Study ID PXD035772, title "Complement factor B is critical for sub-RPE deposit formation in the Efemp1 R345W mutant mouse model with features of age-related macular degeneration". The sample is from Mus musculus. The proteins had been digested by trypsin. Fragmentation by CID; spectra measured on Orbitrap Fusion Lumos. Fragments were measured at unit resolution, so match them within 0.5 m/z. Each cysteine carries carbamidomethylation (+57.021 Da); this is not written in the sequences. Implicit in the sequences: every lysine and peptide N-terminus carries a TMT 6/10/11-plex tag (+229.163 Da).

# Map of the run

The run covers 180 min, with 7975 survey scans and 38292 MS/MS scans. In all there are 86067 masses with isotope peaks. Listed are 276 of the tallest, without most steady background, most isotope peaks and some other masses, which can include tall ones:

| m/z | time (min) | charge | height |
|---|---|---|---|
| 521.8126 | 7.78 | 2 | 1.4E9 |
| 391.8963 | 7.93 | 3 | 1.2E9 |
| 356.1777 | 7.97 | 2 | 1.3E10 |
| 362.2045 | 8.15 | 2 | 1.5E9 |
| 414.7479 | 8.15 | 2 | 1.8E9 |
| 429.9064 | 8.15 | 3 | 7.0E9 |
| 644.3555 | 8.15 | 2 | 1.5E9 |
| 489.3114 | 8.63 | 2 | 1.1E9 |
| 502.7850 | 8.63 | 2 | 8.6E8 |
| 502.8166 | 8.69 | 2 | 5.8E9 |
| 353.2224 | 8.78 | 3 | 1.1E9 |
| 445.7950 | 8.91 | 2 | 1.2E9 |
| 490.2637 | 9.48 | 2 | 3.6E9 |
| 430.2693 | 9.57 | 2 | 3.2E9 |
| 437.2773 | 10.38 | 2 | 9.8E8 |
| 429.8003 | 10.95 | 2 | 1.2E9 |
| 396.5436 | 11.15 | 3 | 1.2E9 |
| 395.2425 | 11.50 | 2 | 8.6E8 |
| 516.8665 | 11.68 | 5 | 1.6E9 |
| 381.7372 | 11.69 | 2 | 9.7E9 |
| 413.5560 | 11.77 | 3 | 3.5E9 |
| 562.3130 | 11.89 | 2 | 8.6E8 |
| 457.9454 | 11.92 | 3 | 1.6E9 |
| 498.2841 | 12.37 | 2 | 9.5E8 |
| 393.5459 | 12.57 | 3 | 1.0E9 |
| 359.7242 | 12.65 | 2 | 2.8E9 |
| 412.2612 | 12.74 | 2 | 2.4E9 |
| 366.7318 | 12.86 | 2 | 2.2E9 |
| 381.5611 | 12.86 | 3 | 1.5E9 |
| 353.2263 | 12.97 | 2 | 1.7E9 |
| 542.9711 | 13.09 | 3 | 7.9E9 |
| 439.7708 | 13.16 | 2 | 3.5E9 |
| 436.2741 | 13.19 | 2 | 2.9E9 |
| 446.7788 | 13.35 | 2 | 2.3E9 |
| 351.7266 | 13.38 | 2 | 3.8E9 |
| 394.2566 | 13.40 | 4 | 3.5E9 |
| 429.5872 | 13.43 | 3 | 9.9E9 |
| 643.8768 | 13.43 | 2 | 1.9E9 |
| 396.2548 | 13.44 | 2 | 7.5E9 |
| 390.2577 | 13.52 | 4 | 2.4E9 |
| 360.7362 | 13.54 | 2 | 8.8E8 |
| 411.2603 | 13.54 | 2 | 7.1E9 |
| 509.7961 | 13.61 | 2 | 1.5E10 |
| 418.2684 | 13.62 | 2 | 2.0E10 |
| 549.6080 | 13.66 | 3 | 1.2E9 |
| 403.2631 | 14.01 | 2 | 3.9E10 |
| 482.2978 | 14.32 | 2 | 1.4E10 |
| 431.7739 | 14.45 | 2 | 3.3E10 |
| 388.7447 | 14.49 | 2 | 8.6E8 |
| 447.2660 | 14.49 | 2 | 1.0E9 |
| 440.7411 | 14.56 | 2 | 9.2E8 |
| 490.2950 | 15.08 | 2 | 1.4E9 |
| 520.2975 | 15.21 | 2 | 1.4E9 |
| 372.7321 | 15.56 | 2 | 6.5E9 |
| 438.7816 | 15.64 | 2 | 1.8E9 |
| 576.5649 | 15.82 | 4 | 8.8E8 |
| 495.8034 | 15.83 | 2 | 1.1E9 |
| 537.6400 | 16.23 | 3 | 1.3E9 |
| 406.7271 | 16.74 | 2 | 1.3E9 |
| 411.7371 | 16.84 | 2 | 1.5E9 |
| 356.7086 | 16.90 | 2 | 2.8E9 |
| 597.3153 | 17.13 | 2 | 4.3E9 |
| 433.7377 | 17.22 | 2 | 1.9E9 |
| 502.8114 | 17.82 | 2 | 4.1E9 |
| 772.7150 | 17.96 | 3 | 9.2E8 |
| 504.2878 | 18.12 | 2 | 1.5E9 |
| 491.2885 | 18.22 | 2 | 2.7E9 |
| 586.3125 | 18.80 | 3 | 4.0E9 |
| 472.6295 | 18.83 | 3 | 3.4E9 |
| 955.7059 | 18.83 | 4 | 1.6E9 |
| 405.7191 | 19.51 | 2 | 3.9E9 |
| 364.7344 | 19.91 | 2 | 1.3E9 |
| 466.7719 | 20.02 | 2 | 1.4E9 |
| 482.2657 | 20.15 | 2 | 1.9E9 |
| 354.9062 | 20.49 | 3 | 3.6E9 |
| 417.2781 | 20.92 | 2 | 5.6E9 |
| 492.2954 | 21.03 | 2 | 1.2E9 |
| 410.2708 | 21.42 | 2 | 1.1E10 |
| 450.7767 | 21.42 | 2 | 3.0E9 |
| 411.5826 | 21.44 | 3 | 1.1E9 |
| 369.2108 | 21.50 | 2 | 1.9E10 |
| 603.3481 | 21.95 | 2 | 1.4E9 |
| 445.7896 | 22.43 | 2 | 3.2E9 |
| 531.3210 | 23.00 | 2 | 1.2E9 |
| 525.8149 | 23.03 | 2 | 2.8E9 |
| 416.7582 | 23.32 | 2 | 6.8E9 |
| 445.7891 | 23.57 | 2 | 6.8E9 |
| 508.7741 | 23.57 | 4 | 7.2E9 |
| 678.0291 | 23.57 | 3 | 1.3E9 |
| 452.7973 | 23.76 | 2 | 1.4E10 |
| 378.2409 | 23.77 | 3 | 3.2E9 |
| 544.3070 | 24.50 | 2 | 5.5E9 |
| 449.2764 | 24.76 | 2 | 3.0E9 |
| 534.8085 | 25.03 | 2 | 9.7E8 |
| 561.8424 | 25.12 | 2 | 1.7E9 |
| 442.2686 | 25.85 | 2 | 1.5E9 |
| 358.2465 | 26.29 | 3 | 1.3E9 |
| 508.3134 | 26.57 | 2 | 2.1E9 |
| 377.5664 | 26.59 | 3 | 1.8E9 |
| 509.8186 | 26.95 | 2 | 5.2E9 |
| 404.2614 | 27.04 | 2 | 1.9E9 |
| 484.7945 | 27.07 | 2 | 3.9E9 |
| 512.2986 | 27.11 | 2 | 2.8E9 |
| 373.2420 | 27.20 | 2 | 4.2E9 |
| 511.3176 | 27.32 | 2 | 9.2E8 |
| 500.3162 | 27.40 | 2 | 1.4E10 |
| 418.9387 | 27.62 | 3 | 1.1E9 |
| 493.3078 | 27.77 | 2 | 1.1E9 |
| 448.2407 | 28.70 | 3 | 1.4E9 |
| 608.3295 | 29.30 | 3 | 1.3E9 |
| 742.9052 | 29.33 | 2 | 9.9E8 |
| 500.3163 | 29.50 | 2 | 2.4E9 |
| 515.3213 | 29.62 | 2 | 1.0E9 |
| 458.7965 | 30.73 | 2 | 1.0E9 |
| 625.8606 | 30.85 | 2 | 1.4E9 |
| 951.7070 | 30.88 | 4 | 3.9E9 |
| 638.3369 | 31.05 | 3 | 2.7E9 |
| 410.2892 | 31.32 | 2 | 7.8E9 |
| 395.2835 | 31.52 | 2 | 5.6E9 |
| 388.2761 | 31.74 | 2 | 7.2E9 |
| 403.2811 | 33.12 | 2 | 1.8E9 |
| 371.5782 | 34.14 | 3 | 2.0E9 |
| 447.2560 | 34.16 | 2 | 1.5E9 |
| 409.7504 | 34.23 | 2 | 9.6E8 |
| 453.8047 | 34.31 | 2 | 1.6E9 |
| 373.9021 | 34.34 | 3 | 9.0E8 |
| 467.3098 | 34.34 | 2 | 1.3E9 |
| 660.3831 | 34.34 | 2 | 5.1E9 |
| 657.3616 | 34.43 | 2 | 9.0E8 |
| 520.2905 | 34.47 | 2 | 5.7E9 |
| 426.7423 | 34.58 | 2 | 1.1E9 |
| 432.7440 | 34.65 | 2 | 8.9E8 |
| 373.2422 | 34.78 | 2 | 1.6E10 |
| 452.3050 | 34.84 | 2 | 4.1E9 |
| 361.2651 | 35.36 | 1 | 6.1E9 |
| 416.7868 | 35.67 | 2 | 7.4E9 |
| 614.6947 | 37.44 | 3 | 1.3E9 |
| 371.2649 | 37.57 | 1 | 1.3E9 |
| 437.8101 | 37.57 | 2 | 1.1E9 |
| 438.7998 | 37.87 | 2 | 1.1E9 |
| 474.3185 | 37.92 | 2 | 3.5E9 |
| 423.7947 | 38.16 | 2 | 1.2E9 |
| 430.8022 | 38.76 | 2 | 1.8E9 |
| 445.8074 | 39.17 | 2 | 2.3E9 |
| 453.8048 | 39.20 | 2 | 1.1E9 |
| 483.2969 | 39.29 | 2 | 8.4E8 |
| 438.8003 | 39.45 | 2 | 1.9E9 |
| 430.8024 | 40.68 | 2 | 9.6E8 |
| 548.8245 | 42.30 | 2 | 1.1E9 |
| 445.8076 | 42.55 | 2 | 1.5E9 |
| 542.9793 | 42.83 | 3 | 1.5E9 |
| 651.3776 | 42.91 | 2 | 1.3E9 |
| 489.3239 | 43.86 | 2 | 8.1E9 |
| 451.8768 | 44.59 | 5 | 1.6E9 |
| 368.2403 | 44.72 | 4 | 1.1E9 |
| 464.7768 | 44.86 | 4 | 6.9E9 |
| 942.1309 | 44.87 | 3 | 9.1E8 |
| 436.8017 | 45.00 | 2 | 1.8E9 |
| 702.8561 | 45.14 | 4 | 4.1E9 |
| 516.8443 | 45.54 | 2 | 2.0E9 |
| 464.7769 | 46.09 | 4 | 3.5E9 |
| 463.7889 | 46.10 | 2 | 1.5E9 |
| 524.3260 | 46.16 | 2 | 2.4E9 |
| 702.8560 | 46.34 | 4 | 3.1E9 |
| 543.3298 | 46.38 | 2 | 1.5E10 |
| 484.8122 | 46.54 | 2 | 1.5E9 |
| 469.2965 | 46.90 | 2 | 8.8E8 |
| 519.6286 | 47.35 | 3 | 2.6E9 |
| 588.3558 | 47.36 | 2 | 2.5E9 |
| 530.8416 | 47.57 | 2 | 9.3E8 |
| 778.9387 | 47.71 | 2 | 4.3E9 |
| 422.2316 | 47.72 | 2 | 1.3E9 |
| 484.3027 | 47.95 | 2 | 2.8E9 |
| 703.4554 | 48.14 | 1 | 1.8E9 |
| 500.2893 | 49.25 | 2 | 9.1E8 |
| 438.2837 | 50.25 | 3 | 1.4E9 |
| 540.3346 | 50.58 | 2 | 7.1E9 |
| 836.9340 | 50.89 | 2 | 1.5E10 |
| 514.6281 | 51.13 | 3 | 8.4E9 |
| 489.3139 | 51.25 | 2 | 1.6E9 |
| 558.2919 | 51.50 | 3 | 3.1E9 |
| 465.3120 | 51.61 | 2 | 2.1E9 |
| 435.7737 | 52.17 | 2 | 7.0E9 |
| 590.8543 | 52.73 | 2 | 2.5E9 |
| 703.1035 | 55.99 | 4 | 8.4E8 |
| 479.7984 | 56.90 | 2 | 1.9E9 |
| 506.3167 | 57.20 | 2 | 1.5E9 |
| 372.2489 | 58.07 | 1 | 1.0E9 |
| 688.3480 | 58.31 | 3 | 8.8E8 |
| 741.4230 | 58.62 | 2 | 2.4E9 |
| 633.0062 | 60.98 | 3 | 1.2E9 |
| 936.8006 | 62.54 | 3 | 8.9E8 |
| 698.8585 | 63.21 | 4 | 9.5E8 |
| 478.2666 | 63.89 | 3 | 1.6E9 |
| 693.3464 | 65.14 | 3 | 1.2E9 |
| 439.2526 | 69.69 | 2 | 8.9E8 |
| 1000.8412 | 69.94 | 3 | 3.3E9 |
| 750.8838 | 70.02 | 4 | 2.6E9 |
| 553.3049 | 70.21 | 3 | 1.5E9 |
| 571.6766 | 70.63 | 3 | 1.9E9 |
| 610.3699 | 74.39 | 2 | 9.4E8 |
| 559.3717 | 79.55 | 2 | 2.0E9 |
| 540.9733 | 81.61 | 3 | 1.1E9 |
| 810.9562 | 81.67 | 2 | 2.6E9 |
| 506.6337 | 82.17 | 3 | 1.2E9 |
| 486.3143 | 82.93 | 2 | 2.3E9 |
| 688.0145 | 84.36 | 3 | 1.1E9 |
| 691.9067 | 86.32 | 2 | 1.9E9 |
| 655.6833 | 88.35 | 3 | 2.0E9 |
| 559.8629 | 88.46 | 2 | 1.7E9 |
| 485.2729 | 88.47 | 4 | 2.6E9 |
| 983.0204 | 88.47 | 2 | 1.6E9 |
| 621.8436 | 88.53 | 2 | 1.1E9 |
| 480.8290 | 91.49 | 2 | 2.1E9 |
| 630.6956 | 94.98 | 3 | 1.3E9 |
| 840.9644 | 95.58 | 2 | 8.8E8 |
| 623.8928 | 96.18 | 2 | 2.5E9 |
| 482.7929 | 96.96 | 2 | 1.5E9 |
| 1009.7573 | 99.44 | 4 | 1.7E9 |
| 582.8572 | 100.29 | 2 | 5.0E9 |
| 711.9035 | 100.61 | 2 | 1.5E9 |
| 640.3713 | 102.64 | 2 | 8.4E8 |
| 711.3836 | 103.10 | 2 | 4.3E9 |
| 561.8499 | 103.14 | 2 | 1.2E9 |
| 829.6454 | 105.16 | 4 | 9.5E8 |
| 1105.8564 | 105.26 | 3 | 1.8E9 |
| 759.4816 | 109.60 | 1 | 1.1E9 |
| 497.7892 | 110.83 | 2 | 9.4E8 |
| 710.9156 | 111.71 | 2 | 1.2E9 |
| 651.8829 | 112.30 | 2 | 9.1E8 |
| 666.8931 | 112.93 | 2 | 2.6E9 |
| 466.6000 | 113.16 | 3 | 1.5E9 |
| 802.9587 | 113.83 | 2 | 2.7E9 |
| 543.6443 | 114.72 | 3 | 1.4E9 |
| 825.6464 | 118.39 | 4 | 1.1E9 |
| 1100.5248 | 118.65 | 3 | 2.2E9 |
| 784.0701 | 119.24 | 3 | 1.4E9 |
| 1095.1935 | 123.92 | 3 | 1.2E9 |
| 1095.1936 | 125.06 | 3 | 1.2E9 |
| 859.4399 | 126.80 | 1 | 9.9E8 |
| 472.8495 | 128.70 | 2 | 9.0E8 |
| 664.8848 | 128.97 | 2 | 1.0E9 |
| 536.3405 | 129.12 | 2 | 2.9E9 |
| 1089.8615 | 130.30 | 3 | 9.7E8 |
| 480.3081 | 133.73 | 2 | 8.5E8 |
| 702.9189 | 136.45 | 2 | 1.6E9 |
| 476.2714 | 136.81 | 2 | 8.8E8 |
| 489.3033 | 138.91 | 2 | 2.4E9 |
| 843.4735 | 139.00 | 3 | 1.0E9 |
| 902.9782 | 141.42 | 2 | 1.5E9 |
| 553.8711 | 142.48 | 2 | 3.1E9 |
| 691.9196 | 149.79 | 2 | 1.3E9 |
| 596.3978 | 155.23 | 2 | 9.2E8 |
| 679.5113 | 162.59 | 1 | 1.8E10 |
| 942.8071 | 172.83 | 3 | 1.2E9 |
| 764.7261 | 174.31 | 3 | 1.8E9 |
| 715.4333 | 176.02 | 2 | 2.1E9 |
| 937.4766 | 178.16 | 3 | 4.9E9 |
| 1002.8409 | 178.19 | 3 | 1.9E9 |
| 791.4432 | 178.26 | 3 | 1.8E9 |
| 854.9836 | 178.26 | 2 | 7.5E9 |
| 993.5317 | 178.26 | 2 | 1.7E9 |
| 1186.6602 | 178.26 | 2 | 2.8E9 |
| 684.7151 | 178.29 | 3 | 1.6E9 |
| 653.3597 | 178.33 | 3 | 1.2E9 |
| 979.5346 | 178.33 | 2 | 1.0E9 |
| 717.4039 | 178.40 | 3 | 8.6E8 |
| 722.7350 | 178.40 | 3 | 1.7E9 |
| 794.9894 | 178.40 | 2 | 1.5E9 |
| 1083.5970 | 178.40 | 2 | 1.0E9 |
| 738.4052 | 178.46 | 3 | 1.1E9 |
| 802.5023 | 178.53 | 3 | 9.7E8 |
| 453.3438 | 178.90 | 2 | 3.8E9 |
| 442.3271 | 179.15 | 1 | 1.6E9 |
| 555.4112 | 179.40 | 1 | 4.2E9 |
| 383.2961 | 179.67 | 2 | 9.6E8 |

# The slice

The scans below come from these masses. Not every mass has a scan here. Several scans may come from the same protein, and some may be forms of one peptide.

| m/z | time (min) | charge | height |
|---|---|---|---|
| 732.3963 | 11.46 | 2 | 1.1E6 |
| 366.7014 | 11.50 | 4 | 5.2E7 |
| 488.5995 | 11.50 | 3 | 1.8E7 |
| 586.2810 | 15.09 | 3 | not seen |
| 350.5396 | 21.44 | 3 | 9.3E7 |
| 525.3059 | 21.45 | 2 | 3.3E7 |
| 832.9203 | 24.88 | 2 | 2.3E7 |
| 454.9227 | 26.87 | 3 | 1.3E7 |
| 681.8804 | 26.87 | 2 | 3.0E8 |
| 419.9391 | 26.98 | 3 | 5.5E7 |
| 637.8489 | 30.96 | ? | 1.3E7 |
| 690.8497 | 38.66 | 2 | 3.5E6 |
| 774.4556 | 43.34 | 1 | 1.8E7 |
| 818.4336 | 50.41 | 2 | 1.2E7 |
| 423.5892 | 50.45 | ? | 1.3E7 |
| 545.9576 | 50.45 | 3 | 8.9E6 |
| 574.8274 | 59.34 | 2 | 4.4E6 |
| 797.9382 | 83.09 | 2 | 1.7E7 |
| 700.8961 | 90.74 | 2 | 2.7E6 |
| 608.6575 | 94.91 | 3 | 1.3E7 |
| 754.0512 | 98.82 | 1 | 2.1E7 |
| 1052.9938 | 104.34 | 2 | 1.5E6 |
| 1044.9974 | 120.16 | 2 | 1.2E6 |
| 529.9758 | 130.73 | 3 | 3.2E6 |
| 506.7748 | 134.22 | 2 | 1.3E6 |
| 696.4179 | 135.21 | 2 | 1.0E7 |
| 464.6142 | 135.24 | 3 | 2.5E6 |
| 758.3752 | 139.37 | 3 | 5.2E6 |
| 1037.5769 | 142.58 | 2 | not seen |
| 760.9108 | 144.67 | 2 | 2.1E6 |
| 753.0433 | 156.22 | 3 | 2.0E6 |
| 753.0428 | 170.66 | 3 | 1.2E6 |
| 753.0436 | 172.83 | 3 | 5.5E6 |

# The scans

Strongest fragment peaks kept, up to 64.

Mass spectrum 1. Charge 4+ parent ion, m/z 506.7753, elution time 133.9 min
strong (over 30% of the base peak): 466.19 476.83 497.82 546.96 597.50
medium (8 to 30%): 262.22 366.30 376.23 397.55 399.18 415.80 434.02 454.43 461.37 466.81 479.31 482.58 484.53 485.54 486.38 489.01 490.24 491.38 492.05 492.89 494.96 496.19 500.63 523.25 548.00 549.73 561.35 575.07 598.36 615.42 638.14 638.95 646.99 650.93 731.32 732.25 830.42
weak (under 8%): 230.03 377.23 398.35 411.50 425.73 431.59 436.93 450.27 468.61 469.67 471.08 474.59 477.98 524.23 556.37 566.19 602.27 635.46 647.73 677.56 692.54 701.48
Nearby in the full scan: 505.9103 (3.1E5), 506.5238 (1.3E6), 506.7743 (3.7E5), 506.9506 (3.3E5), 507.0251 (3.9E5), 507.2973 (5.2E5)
Marked peaks:
  376.23 y1
  523.25 y2
  262.22 y2++
  454.43 y6++
  546.96 y8++
  597.50 y9++
  646.99 y10++
  602.27 b4
  731.32 b5
  830.42 b6
  466.19 b7++
  494.96 b8++
  615.42 b10++
  701.48 b12++
  549.73 b9-H2O++
  377.23 y1 13C
  524.23 y2 13C
Candidates: {"DGSLEVTGQLGDVM(ox)K isolated at M+1": "99%"}
Source protein: Lon protease homolog, mitochondrial (Lonp1, Q8CGK3)

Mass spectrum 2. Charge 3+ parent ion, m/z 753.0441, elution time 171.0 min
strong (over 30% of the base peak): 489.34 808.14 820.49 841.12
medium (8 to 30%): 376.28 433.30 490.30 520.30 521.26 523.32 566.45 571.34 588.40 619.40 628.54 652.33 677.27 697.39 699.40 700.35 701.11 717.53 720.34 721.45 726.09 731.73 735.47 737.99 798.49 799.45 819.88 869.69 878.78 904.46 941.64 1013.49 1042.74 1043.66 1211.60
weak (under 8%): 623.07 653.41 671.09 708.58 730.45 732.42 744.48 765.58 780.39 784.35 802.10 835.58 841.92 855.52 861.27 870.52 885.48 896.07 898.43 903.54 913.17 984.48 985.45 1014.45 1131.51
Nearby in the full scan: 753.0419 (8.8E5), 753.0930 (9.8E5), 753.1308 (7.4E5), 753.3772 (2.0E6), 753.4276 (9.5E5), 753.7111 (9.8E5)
Marked peaks:
  376.28 y1
  523.32 y2
  652.33 y3
  898.43 y5
  1013.49 y6
  730.45 y10++
  571.34 b3
  699.40 b4
  798.49 b5
  855.52 b6
  984.48 b7
  1131.51 b8
  566.45 b8++
  623.07 b9++
  737.99 b11++
  721.45 y10-H2O++
  941.64 b14++ or y14-NH3++
  653.41 y3 13C
  700.35 b4 13C
  799.45 b5 13C
  985.45 b7 13C
  1014.45 y6 13C
Candidates: {"EVLQVGEM(ox)IDDMEM(ox)K": "98%"}
Source protein: Regulator of G-protein signaling 9-binding protein (Rgs9bp, Q148R9)

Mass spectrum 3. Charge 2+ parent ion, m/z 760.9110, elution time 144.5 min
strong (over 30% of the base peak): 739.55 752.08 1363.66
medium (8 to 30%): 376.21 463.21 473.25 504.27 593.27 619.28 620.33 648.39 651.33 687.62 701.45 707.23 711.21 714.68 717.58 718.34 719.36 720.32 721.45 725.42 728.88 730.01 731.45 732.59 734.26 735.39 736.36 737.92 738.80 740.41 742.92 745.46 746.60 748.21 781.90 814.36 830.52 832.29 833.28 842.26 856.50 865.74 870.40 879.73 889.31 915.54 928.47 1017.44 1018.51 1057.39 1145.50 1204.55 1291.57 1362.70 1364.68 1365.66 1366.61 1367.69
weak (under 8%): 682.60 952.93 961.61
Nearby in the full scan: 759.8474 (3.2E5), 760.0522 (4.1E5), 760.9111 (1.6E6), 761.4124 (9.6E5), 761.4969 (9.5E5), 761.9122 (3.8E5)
Marked peaks:
  376.21 y1
  504.27 y2
  651.33 y3
  814.36 y4
  928.47 y5
  1057.39 y6
  1204.55 y7
  593.27 b3
  707.23 b4
  870.40 b5
  1017.44 b6
  1145.50 b7
  752.08 parent-H2O++
  1018.51 b6 13C
Candidates: {"SFENYFQK": "99%"}
Source protein: Isoform 3 of Titin (Ttn, A2ASS6-3)

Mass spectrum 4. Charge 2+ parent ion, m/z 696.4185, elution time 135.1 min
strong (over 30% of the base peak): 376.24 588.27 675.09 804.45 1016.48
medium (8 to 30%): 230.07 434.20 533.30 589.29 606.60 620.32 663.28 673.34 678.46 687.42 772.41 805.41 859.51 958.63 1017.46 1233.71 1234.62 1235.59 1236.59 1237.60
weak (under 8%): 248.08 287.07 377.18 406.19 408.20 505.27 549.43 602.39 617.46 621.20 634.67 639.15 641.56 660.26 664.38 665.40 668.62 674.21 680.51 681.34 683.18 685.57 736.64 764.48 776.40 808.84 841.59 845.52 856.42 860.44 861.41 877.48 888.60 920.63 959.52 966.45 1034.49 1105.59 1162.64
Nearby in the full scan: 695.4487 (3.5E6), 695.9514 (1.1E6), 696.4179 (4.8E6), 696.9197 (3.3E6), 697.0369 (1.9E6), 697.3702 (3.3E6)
Marked peaks:
  376.24 y1
  588.27 y3
  772.41 y5
  859.51 y6
  958.63 y7
  1105.59 y8
  287.07 b1
  434.20 b2
  533.30 b3
  620.32 b4
  804.45 b6
  1016.48 b8
  602.39 b4-H2O
  673.34 b5-H2O
  406.19 a2
  505.27 a3
  687.42 parent-H2O++
  377.18 y1 13C
  589.29 y3 13C
  621.20 b4 13C
  674.21 b5-H2O 13C
  805.41 b6 13C
  860.44 y6 13C
  959.52 y7 13C
  1017.46 b8 13C
Candidates: {"GFVSALPDK": "99%"}
Source protein: Multidrug resistance-associated protein 1 (Abcc1, O35379)

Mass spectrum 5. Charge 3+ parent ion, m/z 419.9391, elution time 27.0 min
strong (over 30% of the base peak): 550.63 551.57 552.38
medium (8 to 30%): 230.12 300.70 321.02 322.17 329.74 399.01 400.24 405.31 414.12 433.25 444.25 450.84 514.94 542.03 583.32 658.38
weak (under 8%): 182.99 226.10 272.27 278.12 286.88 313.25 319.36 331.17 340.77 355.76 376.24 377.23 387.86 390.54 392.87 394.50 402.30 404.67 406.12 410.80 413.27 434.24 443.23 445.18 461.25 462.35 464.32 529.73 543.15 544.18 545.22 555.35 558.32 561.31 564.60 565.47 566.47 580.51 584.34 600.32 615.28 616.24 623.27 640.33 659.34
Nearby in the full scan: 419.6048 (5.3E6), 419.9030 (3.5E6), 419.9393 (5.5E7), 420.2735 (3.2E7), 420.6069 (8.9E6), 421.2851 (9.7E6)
Marked peaks:
  376.24 y1
  433.25 y2
  561.31 y3
  658.38 y4
  329.74 y4++
  464.32 y6++
  331.17 b1
  444.25 b2
  600.32 b3
  300.70 b3++
  583.32 b3-NH3
  414.12 parent-H2O+++
  377.23 y1 13C
  434.24 y2 13C
  445.18 b2 13C
  584.34 b3-NH3 13C
  659.34 y4 13C
Candidates: {"TLRPQGK": "90%"}
Source protein: Lipase maturation factor 2 (Lmf2, Q8C3X8)

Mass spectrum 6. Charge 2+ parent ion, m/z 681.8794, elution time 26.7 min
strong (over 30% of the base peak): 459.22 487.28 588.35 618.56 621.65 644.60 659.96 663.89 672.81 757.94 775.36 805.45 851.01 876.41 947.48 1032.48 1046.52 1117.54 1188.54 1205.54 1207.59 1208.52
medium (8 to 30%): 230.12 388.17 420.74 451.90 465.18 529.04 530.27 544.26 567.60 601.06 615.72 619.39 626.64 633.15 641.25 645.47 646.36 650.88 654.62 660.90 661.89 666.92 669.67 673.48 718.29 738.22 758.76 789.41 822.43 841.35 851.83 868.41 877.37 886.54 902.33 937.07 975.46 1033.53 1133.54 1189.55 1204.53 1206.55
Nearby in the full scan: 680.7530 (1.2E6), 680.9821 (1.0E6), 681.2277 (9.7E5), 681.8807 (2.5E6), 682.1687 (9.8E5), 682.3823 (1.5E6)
Marked peaks:
  718.29 y8
  775.36 y9
  876.41 y10
  975.46 y11
  1032.48 y12
  388.17 b2
  588.35 b4
  789.41 b7
  947.48 b9
  1046.52 b10
  1117.54 b11
  1188.54 b12
  459.22 a3
  487.28 y5 or b3
  672.81 parent-H2O++
  877.37 y10 13C
  1033.53 y12 13C
  1189.55 b12 13C
Candidates: {"TGVTGGSSAVAAR": "99%"}
Source protein: Regulator of G-protein signaling 9-binding protein (Rgs9bp, Q148R9)

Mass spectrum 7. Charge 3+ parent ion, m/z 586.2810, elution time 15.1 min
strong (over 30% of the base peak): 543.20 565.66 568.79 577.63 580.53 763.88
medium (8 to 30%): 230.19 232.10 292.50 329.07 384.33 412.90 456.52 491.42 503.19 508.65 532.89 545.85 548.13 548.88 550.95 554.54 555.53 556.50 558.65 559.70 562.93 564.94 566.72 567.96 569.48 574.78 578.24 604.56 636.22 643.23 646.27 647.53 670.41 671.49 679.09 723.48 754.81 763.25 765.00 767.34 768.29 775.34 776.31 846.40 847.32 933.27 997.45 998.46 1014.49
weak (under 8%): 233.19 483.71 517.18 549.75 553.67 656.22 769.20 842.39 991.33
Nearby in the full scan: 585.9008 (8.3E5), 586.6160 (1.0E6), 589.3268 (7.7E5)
Marked peaks:
  232.10 y2
  670.41 y6
  767.34 y7
  384.33 y7++
  412.90 y8++
  456.52 y9++
  556.50 y11++
  671.49 y13++
  517.18 b3
  646.27 b4
  775.34 b5
  846.40 b6
  933.27 b7
  656.22 b11++
  763.25 b13++
  580.53 parent-H2O+++
  768.29 y7 13C
  776.31 b5 13C
Candidates: {"EGTEEASGPSHVDGR": "99%"}
Source protein: Tight junction-associated protein 1 (Tjap1, Q9DCD5)

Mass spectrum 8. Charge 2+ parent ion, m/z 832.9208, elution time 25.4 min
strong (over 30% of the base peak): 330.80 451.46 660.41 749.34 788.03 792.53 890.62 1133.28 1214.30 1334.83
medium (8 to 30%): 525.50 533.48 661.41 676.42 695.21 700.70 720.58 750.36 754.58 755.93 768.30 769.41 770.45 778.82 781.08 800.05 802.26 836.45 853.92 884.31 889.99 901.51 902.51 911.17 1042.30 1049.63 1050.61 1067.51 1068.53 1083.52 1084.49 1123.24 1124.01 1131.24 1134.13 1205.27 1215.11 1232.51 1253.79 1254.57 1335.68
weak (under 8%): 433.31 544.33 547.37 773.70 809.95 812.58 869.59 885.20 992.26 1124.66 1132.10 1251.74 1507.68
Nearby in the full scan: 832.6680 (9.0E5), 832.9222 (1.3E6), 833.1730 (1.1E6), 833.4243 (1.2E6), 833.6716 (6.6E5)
Marked peaks:
  433.31 y2
  1049.63 y8
  525.50 y8++
  802.26 b5
  1232.51 b9
  544.33 y3-H2O
  1050.61 y8 13C
Candidates: {"EQEGETEAEGK": "50%"}
Source protein: Sodium/potassium/calcium exchanger 1 (Slc24a1, Q91WD8), if the peptide is right

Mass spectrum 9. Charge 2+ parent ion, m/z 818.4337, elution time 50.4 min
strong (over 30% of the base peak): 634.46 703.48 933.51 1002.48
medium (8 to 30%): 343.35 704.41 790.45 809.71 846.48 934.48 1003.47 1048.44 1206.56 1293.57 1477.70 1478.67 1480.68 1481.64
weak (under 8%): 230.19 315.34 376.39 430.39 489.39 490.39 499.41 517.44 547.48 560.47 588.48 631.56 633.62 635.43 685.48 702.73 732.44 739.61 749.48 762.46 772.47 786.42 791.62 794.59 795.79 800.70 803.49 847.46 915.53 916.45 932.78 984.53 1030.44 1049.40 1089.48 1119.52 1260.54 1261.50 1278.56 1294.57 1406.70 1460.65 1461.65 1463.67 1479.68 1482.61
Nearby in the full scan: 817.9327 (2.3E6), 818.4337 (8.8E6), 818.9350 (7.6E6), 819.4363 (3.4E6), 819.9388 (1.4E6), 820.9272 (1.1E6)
Marked peaks:
  376.39 y1
  490.39 y2
  547.48 y3
  634.46 y4
  749.48 y5
  846.48 y6
  933.51 y7
  1048.44 y8
  1119.52 y9
  1206.56 y10
  1293.57 y11
  343.35 b1
  430.39 b2
  517.44 b3
  588.48 b4
  703.48 b5
  790.45 b6
  1002.48 b8
  1089.48 b9
  1260.54 b11
  732.44 y5-NH3
  915.53 y7-H2O
  1030.44 y8-H2O
  499.41 b3-H2O
  685.48 b5-H2O
  772.47 b6-H2O
  984.53 b8-H2O
  315.34 a1
  489.39 a3
  762.46 a6
  809.71 parent-H2O++
  635.43 y4 13C
  704.41 b5 13C
  791.62 b6 13C
  847.46 y6 13C
  934.48 y7 13C
  1003.47 b8 13C
  1049.40 y8 13C
  1261.50 b11 13C
  1294.57 y11 13C
Candidates: {"LSSADSPDSGNK": "99%"}
Source protein: Sickle tail protein (Skt, A2AQ25)

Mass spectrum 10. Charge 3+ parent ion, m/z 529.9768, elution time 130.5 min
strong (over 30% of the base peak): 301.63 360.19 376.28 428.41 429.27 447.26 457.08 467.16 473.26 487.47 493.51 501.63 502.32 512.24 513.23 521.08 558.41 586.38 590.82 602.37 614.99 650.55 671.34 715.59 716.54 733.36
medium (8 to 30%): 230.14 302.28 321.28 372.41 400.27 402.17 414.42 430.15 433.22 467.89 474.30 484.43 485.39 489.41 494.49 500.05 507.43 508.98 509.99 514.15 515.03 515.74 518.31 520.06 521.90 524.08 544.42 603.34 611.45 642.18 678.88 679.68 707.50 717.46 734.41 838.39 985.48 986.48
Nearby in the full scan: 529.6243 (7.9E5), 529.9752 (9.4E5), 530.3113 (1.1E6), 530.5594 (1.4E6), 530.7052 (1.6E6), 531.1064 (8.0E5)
Marked peaks:
  360.19 y4
  586.38 y6
  733.36 y7
  428.41 b6++
  501.63 b7++
  614.99 b9++
  650.55 b10++
  678.88 b11++
  707.50 b12++
  473.26 y5 or b2
  558.41 y11++ or b8++
  524.08 parent-H2O+++
  734.41 y7 13C
Candidates: {"RSPVGEFLLAGGR": "99%"}
Source protein: Tuberin (Tsc2, Q61037)

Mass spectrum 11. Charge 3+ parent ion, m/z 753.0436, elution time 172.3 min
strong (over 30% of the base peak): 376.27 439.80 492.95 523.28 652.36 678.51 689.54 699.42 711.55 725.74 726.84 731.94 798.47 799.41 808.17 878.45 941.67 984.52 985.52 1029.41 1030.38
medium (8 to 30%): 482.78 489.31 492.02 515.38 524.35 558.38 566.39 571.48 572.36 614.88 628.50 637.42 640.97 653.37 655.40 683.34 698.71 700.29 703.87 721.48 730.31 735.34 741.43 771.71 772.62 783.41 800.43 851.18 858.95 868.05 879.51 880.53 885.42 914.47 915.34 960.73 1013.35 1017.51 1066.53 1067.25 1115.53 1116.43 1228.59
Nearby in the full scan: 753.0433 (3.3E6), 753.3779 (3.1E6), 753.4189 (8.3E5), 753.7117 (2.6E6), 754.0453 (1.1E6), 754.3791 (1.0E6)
The same precursor as scan 2. A modification may sit on another residue here, which would move the fragments between the two sites. The peaks in common include that scan's b4, b5, b7, y1, y2 and y3.
Marked peaks:
  376.27 y1
  523.28 y2
  652.36 y3
  799.41 y4
  914.47 y5
  1029.41 y6
  515.38 y6++
  637.42 y8++
  699.42 b4
  798.47 b5
  984.52 b7
  492.95 b7++
  1115.53 b8
  558.38 b8++
  1228.59 b9
  614.88 b9++
  868.05 b13++
  941.67 b14++
  858.95 b13-H2O++
  571.48 b3 or y7++
  730.31 y10++ or b11++
  524.35 y2 13C
  653.37 y3 13C
  700.29 b4 13C
  800.43 y4 13C
  985.52 b7 13C
  1030.38 y6 13C
  1116.43 b8 13C
Candidates: {"EVLQVGEMIDDM(ox)EM(ox)K": "99%"}
Source protein: Regulator of G-protein signaling 9-binding protein (Rgs9bp, Q148R9)

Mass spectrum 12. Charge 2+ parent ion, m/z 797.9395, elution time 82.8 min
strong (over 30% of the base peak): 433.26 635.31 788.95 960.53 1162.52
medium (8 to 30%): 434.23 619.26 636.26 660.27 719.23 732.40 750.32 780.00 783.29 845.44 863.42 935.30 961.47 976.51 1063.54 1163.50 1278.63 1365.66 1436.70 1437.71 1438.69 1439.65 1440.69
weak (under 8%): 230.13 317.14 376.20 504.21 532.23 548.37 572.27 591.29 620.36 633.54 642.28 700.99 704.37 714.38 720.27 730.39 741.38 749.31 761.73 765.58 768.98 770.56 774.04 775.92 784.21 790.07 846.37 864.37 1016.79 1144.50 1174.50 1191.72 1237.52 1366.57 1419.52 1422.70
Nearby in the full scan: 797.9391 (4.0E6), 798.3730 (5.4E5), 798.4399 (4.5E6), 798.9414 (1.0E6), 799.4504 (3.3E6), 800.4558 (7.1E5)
Marked peaks:
  433.26 y2
  548.37 y3
  635.31 y4
  750.32 y5
  863.42 y6
  976.51 y7
  1063.54 y8
  1191.72 y9
  1278.63 y10
  317.14 b1
  532.23 b3
  619.26 b4
  732.40 b5
  845.44 b6
  960.53 b7
  1162.52 b9
  1174.50 y9-NH3
  714.38 b5-H2O
  1144.50 b9-H2O
  504.21 a3
  591.29 a4
  704.37 a5
  788.95 parent-H2O++
  434.23 y2 13C
  620.36 b4 13C
  636.26 y4 13C
  864.37 y6 13C
  961.47 b7 13C
  1163.50 b9 13C
Candidates: {"SSQSLLDSDGK": "99%"}
Source protein: Ig-like domain-containing protein (I6L998)

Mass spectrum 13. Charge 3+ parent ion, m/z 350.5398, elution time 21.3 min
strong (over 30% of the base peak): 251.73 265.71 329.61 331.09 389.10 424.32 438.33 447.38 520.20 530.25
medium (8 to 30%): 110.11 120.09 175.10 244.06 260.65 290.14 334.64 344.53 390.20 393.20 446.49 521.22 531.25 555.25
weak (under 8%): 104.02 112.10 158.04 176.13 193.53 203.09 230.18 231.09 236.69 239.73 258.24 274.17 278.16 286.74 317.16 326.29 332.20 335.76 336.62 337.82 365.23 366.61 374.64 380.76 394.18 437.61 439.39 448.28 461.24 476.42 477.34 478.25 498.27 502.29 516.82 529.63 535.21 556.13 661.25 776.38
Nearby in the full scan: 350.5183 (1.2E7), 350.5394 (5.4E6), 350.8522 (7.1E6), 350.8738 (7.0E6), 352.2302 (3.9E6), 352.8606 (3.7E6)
Marked peaks:
  175.10 y1
  274.17 y2
  331.09 y3
  478.25 y4
  239.73 y4++
  535.21 y5
  776.38 b5
  389.10 b5++
  438.33 b6++
  498.27 b2-NH3
  555.25 b3-NH3
  344.53 parent-H2O+++
  120.09 immonium F
  556.13 b3-NH3 13C
Candidates: {"REGFGVR": "99%"}
Source protein: Tumor protein p63-regulated gene 1-like protein (Tprg1l, Q9DBS2)

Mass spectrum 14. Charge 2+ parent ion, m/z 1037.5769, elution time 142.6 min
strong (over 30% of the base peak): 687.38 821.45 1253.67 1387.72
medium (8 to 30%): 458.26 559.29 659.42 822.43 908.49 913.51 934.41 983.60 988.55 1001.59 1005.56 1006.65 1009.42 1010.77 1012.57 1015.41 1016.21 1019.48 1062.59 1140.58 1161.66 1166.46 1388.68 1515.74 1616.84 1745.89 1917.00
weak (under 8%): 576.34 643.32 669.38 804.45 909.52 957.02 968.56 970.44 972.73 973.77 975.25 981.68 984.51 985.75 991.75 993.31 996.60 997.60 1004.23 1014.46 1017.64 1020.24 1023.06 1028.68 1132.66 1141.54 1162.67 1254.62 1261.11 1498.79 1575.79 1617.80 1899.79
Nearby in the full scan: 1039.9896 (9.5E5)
Marked peaks:
  821.45 y8
  934.41 y9
  1062.59 y10
  1161.66 y11
  1387.72 y13
  1515.74 y14
  1616.84 y15
  1745.89 y16
  458.26 b2
  559.29 b3
  687.38 b4
  913.51 b6
  1012.57 b7
  1140.58 b8
  1253.67 b9
  1575.79 b13
  804.45 y8-NH3
  1498.79 y14-NH3
  669.38 b4-H2O
  659.42 a4
  1028.68 parent-H2O++
  822.43 y8 13C
  1141.54 b8 13C
  1162.67 y11 13C
  1254.62 b9 13C
  1388.68 y13 13C
  1617.80 y15 13C
Candidates: {"VETQPEVQLPGPAPNIR": "99%"}
Source protein: Neogenin (Neo1, P97798)

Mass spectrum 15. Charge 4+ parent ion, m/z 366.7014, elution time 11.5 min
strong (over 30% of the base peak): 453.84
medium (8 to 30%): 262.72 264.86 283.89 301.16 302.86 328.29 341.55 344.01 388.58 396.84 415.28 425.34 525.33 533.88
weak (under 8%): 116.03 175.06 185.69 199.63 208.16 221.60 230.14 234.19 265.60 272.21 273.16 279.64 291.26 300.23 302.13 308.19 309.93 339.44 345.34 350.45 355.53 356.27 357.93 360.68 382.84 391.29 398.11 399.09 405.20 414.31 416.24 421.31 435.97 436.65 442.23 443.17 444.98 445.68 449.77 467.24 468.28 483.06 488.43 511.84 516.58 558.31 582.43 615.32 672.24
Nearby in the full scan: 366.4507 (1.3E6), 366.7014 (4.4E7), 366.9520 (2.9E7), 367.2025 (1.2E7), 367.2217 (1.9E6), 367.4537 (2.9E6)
Marked peaks:
  175.06 y1
  345.34 y3
  442.23 y4
  328.29 y6++
  396.84 y7++
  264.86 y7+++
  283.89 y8+++
  453.84 y9++
  302.86 y9+++
  533.88 y10++
  582.43 y11++
  301.16 b1
  398.11 b2
  558.31 b3
  672.24 b5
  405.20 b6++
  341.55 b8+++
  388.58 y11+++ or y7-NH3++
  399.09 b2 13C
  443.17 y4 13C
Candidates: {"APCGGHGRPGIR": "99%"}
Source protein: Hyaluronan and proteoglycan link protein 2 (Hapln2, Q9ESM3)

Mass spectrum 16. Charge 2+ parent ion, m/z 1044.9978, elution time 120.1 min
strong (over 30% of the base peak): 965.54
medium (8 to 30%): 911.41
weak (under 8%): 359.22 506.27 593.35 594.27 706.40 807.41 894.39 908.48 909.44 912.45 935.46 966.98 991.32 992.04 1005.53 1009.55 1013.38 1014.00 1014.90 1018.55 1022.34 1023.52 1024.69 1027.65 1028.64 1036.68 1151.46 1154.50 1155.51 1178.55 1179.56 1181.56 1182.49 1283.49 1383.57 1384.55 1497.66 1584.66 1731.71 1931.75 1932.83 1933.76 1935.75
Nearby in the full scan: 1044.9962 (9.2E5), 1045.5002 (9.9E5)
Marked peaks:
  911.41 y8
  359.22 b1
  506.27 b2
  593.35 b3
  706.40 b4
  807.41 b5
  935.46 b6
  1178.55 b8
  1023.52 y9-NH3
  1024.69 y9-NH3 13C
Candidates: {"EFSLTQNEPGSSNMYR": "90%"}
Source protein: Isoform 3 of Titin (Ttn, A2ASS6-3)

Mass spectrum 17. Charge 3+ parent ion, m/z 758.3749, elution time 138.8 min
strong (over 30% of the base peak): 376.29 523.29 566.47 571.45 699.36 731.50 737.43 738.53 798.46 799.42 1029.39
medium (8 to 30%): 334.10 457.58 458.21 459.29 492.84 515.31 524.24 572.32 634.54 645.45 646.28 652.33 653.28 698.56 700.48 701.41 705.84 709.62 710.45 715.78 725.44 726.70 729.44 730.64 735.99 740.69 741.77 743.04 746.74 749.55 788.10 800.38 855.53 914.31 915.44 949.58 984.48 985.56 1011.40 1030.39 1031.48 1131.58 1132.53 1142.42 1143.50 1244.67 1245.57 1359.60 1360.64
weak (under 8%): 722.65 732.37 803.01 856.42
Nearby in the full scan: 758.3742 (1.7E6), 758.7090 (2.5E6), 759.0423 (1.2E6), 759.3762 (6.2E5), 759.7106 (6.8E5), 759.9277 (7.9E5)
Relative to scan 2, the neutral mass is about 15.99 Da heavier. Recurring here: that scan's b4, b5, b6, b7, b8, b8++ and y1. Moved by the same mass: that scan's y5 to 914.31, y6 to 1029.39.
Marked peaks:
  376.29 y1
  914.31 y5
  1029.39 y6
  515.31 y6++
  1142.42 y7
  645.45 y8++
  788.10 y11++
  458.21 b2
  699.36 b4
  798.46 b5
  855.53 b6
  984.48 b7
  492.84 b7++
  1131.58 b8
  566.47 b8++
  1244.67 b9
  1359.60 b10
  949.58 b14++
  1011.40 y6-H2O
  571.45 b3 or y7++
  700.48 b4 13C
  856.42 b6 13C
  915.44 y5 13C
  985.56 b7 13C
  1030.39 y6 13C
  1132.53 b8 13C
  1143.50 y7 13C
  1245.57 b9 13C
  1360.64 b10 13C
Candidates: {"EVLQVGEM(ox)IDDMEM(diox)K": "55%", "EVLQVGEM(ox)IDDM(diox)EMK": "30%"}
The doubt is over which residue is modified.
Source protein: Regulator of G-protein signaling 9-binding protein (Rgs9bp, Q148R9)

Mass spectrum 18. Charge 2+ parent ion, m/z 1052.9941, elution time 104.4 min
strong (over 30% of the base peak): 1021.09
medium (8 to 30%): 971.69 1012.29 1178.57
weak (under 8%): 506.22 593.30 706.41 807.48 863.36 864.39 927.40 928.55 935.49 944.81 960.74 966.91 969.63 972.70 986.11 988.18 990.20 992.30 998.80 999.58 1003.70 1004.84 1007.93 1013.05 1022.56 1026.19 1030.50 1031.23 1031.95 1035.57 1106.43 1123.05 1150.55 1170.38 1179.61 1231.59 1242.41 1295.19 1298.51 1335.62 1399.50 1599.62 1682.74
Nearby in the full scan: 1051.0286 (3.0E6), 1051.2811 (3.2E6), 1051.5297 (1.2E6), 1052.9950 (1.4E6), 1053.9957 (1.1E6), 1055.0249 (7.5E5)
Against scan 16, this peptide measures about 15.99 Da heavier. Recurring here: scan 16's b4, b5, b6 and b8. Moved by the same mass: that scan's y8 to 927.40.
Marked peaks:
  927.40 y8
  1399.50 y12
  706.41 b4
  807.48 b5
  935.49 b6
  1178.57 b8
  928.55 y8 13C
  1179.61 b8 13C
Candidates: {"EFSLTQNEPGSSNM(ox)YR": "90%"}
Source protein: Isoform 3 of Titin (Ttn, A2ASS6-3)

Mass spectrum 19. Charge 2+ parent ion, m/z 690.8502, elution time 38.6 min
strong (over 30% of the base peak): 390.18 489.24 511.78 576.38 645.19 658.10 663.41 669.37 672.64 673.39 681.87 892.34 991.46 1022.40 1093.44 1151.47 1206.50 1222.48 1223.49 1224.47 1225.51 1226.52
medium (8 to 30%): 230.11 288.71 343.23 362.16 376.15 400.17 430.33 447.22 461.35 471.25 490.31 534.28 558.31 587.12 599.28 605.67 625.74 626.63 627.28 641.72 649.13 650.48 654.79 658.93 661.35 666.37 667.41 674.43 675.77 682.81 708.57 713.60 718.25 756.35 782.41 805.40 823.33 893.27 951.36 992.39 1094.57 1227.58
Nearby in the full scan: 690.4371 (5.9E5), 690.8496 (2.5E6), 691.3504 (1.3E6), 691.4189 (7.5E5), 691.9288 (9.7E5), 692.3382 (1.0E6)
Marked peaks:
  430.33 y4
  558.31 y5
  718.25 y6
  805.40 y7
  892.34 y8
  991.46 y9
  390.18 b1
  489.24 b2
  576.38 b3
  663.41 b4
  823.33 b5
  951.36 b6
  1022.40 b7
  1093.44 b8
  1206.50 b9
  471.25 b2-H2O
  645.19 b4-H2O
  362.16 a1
  461.35 a2
  681.87 parent-H2O++
  490.31 b2 13C
  893.27 y8 13C
  992.39 y9 13C
  1094.57 b8 13C
Candidates: {"CVSSCQAALR": "99%"}
Source protein: Bifunctional polynucleotide phosphatase/kinase (Pnkp, Q9JLV6)

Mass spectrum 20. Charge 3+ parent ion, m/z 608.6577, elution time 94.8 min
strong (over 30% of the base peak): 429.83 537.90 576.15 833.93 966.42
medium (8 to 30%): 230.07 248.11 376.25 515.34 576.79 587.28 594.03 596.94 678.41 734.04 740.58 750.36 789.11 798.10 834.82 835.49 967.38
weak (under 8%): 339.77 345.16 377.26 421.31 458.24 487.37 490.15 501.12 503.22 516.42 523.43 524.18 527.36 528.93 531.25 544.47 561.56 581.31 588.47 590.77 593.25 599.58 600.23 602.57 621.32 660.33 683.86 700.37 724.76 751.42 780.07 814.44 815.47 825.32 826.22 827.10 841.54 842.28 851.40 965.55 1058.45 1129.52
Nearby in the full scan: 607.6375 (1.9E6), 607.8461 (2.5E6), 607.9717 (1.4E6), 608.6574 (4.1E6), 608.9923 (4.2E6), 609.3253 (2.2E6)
Marked peaks:
  376.25 y1
  429.83 y4++
  487.37 y5++
  537.90 y6++
  683.86 y8++
  740.58 y9++
  345.16 b1
  458.24 b2
  621.32 b3
  750.36 b4
  851.40 b5
  966.42 b6
  1129.52 b7
  724.76 b9++
  515.34 y2-NH3
  678.41 y3-NH3
  377.26 y1 13C
  516.42 y2-NH3 13C
  751.42 b4 13C
  967.38 b6 13C
Candidates: {"DIYETDYYRK": "99%"}
Source protein: Insulin-like growth factor 1 receptor (Igf1r, Q60751) (or a close relative)

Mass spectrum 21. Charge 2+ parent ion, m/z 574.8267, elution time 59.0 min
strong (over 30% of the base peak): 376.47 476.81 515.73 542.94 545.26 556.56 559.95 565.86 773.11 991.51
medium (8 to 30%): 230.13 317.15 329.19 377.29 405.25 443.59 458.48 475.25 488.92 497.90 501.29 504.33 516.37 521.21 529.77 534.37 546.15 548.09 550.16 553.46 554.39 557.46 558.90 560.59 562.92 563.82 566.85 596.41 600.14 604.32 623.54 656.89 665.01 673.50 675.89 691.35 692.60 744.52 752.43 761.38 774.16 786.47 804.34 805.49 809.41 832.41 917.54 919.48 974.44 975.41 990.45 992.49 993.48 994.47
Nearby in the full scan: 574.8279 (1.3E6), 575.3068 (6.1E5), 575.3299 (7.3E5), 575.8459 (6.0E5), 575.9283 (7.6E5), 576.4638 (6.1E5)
Marked peaks:
  545.26 y5
  761.38 y7
  832.41 y8
  317.15 b1
  475.25 b3
  604.32 b4
  691.35 b5
  804.34 b6
  917.54 b7
  974.44 b8
  786.47 b6-H2O
  565.86 parent-H2O++
  546.15 y5 13C
  805.49 b6 13C
  975.41 b8 13C
Candidates: {"SASESILGR": "99%"}
Source protein: Protein mono-ADP-ribosyltransferase PARP9 (Parp9, Q8CAS9)

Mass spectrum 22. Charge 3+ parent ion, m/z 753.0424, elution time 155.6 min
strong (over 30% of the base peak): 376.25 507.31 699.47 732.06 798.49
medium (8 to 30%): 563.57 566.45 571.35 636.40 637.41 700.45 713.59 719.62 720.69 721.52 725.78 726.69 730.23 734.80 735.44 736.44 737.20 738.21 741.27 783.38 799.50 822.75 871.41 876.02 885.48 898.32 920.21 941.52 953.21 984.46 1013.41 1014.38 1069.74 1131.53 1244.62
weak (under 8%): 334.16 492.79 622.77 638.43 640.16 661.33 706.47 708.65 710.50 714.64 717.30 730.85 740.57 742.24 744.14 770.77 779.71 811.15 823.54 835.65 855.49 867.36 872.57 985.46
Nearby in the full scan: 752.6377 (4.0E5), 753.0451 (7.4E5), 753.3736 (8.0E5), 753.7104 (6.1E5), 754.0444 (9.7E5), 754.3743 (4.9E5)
The same precursor as scan 11, but 17 min earlier. A modification may sit on another residue here, which would move the fragments between the two sites. Recurring here: scan 11's b4, b5, b7, b7++ and y1.
Marked peaks:
  376.25 y1
  507.31 y2
  636.40 y3
  783.38 y4
  898.32 y5
  1013.41 y6
  730.23 y10++
  779.71 y11++
  571.35 b3
  699.47 b4
  798.49 b5
  855.49 b6
  984.46 b7
  492.79 b7++
  1131.53 b8
  566.45 b8++
  1244.62 b9
  622.77 b9++
  876.02 b13++
  700.45 b4 13C
  799.50 b5 13C
  985.46 b7 13C
  1014.38 y6 13C
Candidates: {"EVLQVGEM(ox)IDDM(ox)EMK": "99%"}
Source protein: Regulator of G-protein signaling 9-binding protein (Rgs9bp, Q148R9)

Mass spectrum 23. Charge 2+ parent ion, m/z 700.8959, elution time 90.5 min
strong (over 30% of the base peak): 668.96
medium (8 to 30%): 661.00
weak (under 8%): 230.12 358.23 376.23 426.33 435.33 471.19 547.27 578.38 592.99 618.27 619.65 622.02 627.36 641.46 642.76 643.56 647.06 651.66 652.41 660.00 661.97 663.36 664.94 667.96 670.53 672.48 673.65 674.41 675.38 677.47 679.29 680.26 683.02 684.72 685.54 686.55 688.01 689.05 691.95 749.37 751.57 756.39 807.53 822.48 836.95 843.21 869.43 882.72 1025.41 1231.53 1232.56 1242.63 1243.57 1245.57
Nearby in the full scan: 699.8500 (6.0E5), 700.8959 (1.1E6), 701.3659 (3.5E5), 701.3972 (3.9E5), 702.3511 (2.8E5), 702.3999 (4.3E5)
Marked peaks:
  376.23 y1
  652.41 y3
  691.95 parent-H2O++
Candidates: {"TM(ox)TAVFEK": "90%"}
Source protein: Protein phosphatase 1 regulatory subunit 21 (Ppp1r21, Q3TDD9)

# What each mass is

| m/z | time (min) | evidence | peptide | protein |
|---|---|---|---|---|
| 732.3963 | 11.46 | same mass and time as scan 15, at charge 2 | APCGGHGRPGIR | Hapln2 |
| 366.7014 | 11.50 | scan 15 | APCGGHGRPGIR | Hapln2 |
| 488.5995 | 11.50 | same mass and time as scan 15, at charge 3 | APCGGHGRPGIR | Hapln2 |
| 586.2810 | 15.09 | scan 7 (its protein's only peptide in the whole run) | EGTEEASGPSHVDGR | Tjap1 (rests on one peptide) |
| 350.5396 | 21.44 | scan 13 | REGFGVR | Tprg1l |
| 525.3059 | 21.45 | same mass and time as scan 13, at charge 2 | REGFGVR | Tprg1l |
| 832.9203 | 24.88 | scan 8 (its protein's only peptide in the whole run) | EQEGETEAEGK (only a guess) | Slc24a1, if the peptide is right (rests on one peptide) |
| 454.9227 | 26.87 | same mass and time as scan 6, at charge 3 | TGVTGGSSAVAAR | Rgs9bp |
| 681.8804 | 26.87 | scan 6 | TGVTGGSSAVAAR | Rgs9bp |
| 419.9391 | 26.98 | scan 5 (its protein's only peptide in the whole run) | TLRPQGK | Lmf2 (rests on one peptide) |
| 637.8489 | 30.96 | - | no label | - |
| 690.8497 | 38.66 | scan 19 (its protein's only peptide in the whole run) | CVSSCQAALR | Pnkp (rests on one peptide) |
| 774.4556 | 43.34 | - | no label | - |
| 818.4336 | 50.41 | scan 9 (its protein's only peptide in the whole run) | LSSADSPDSGNK | Skt (rests on one peptide) |
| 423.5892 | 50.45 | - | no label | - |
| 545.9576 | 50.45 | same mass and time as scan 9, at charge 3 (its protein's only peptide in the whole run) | LSSADSPDSGNK | Skt (rests on one peptide) |
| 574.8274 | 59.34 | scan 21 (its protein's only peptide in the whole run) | SASESILGR | Parp9 (rests on one peptide) |
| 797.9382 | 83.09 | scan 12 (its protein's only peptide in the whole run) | SSQSLLDSDGK | Ig-like domain-containing protein (I6L998) (rests on one peptide) |
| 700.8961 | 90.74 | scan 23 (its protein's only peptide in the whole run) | TM(ox)TAVFEK | Ppp1r21 (rests on one peptide) |
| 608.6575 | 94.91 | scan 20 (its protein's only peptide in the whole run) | DIYETDYYRK | Igf1r (or a close relative) (rests on one peptide) |
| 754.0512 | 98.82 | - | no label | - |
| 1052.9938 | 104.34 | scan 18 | EFSLTQNEPGSSNM(ox)YR | Ttn |
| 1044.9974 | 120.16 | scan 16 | EFSLTQNEPGSSNMYR | Ttn |
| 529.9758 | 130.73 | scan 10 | RSPVGEFLLAGGR | Tsc2 |
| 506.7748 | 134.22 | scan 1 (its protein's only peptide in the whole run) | DGSLEVTGQLGDVM(ox)K isolated at M+1 | Lonp1 (rests on one peptide) |
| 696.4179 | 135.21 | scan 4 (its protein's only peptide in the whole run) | GFVSALPDK | Abcc1 (rests on one peptide) |
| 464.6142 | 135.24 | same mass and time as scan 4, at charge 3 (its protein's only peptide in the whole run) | GFVSALPDK | Abcc1 (rests on one peptide) |
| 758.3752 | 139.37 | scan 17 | EVLQVGEM(ox)IDDMEM(diox)K (site uncertain) | Rgs9bp |
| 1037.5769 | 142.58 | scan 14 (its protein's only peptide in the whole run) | VETQPEVQLPGPAPNIR | Neo1 (rests on one peptide) |
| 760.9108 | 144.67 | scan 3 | SFENYFQK | Ttn |
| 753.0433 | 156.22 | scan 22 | EVLQVGEM(ox)IDDM(ox)EMK | Rgs9bp |
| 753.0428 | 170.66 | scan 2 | EVLQVGEM(ox)IDDMEM(ox)K | Rgs9bp |
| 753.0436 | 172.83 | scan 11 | EVLQVGEMIDDM(ox)EM(ox)K | Rgs9bp |

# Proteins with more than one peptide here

- Scans 2, 6, 11, 17 and 22: 2 peptides of Regulator of G-protein signaling 9-binding protein (Rgs9bp, Q148R9). These scans cover residues 115-127 and 153-167 of its 237 residues.
- Scans 3, 16 and 18: 2 peptides of Isoform 3 of Titin (Ttn, A2ASS6-3). These scans cover residues 3889-3896 and 4448-4463 of its 5508 residues.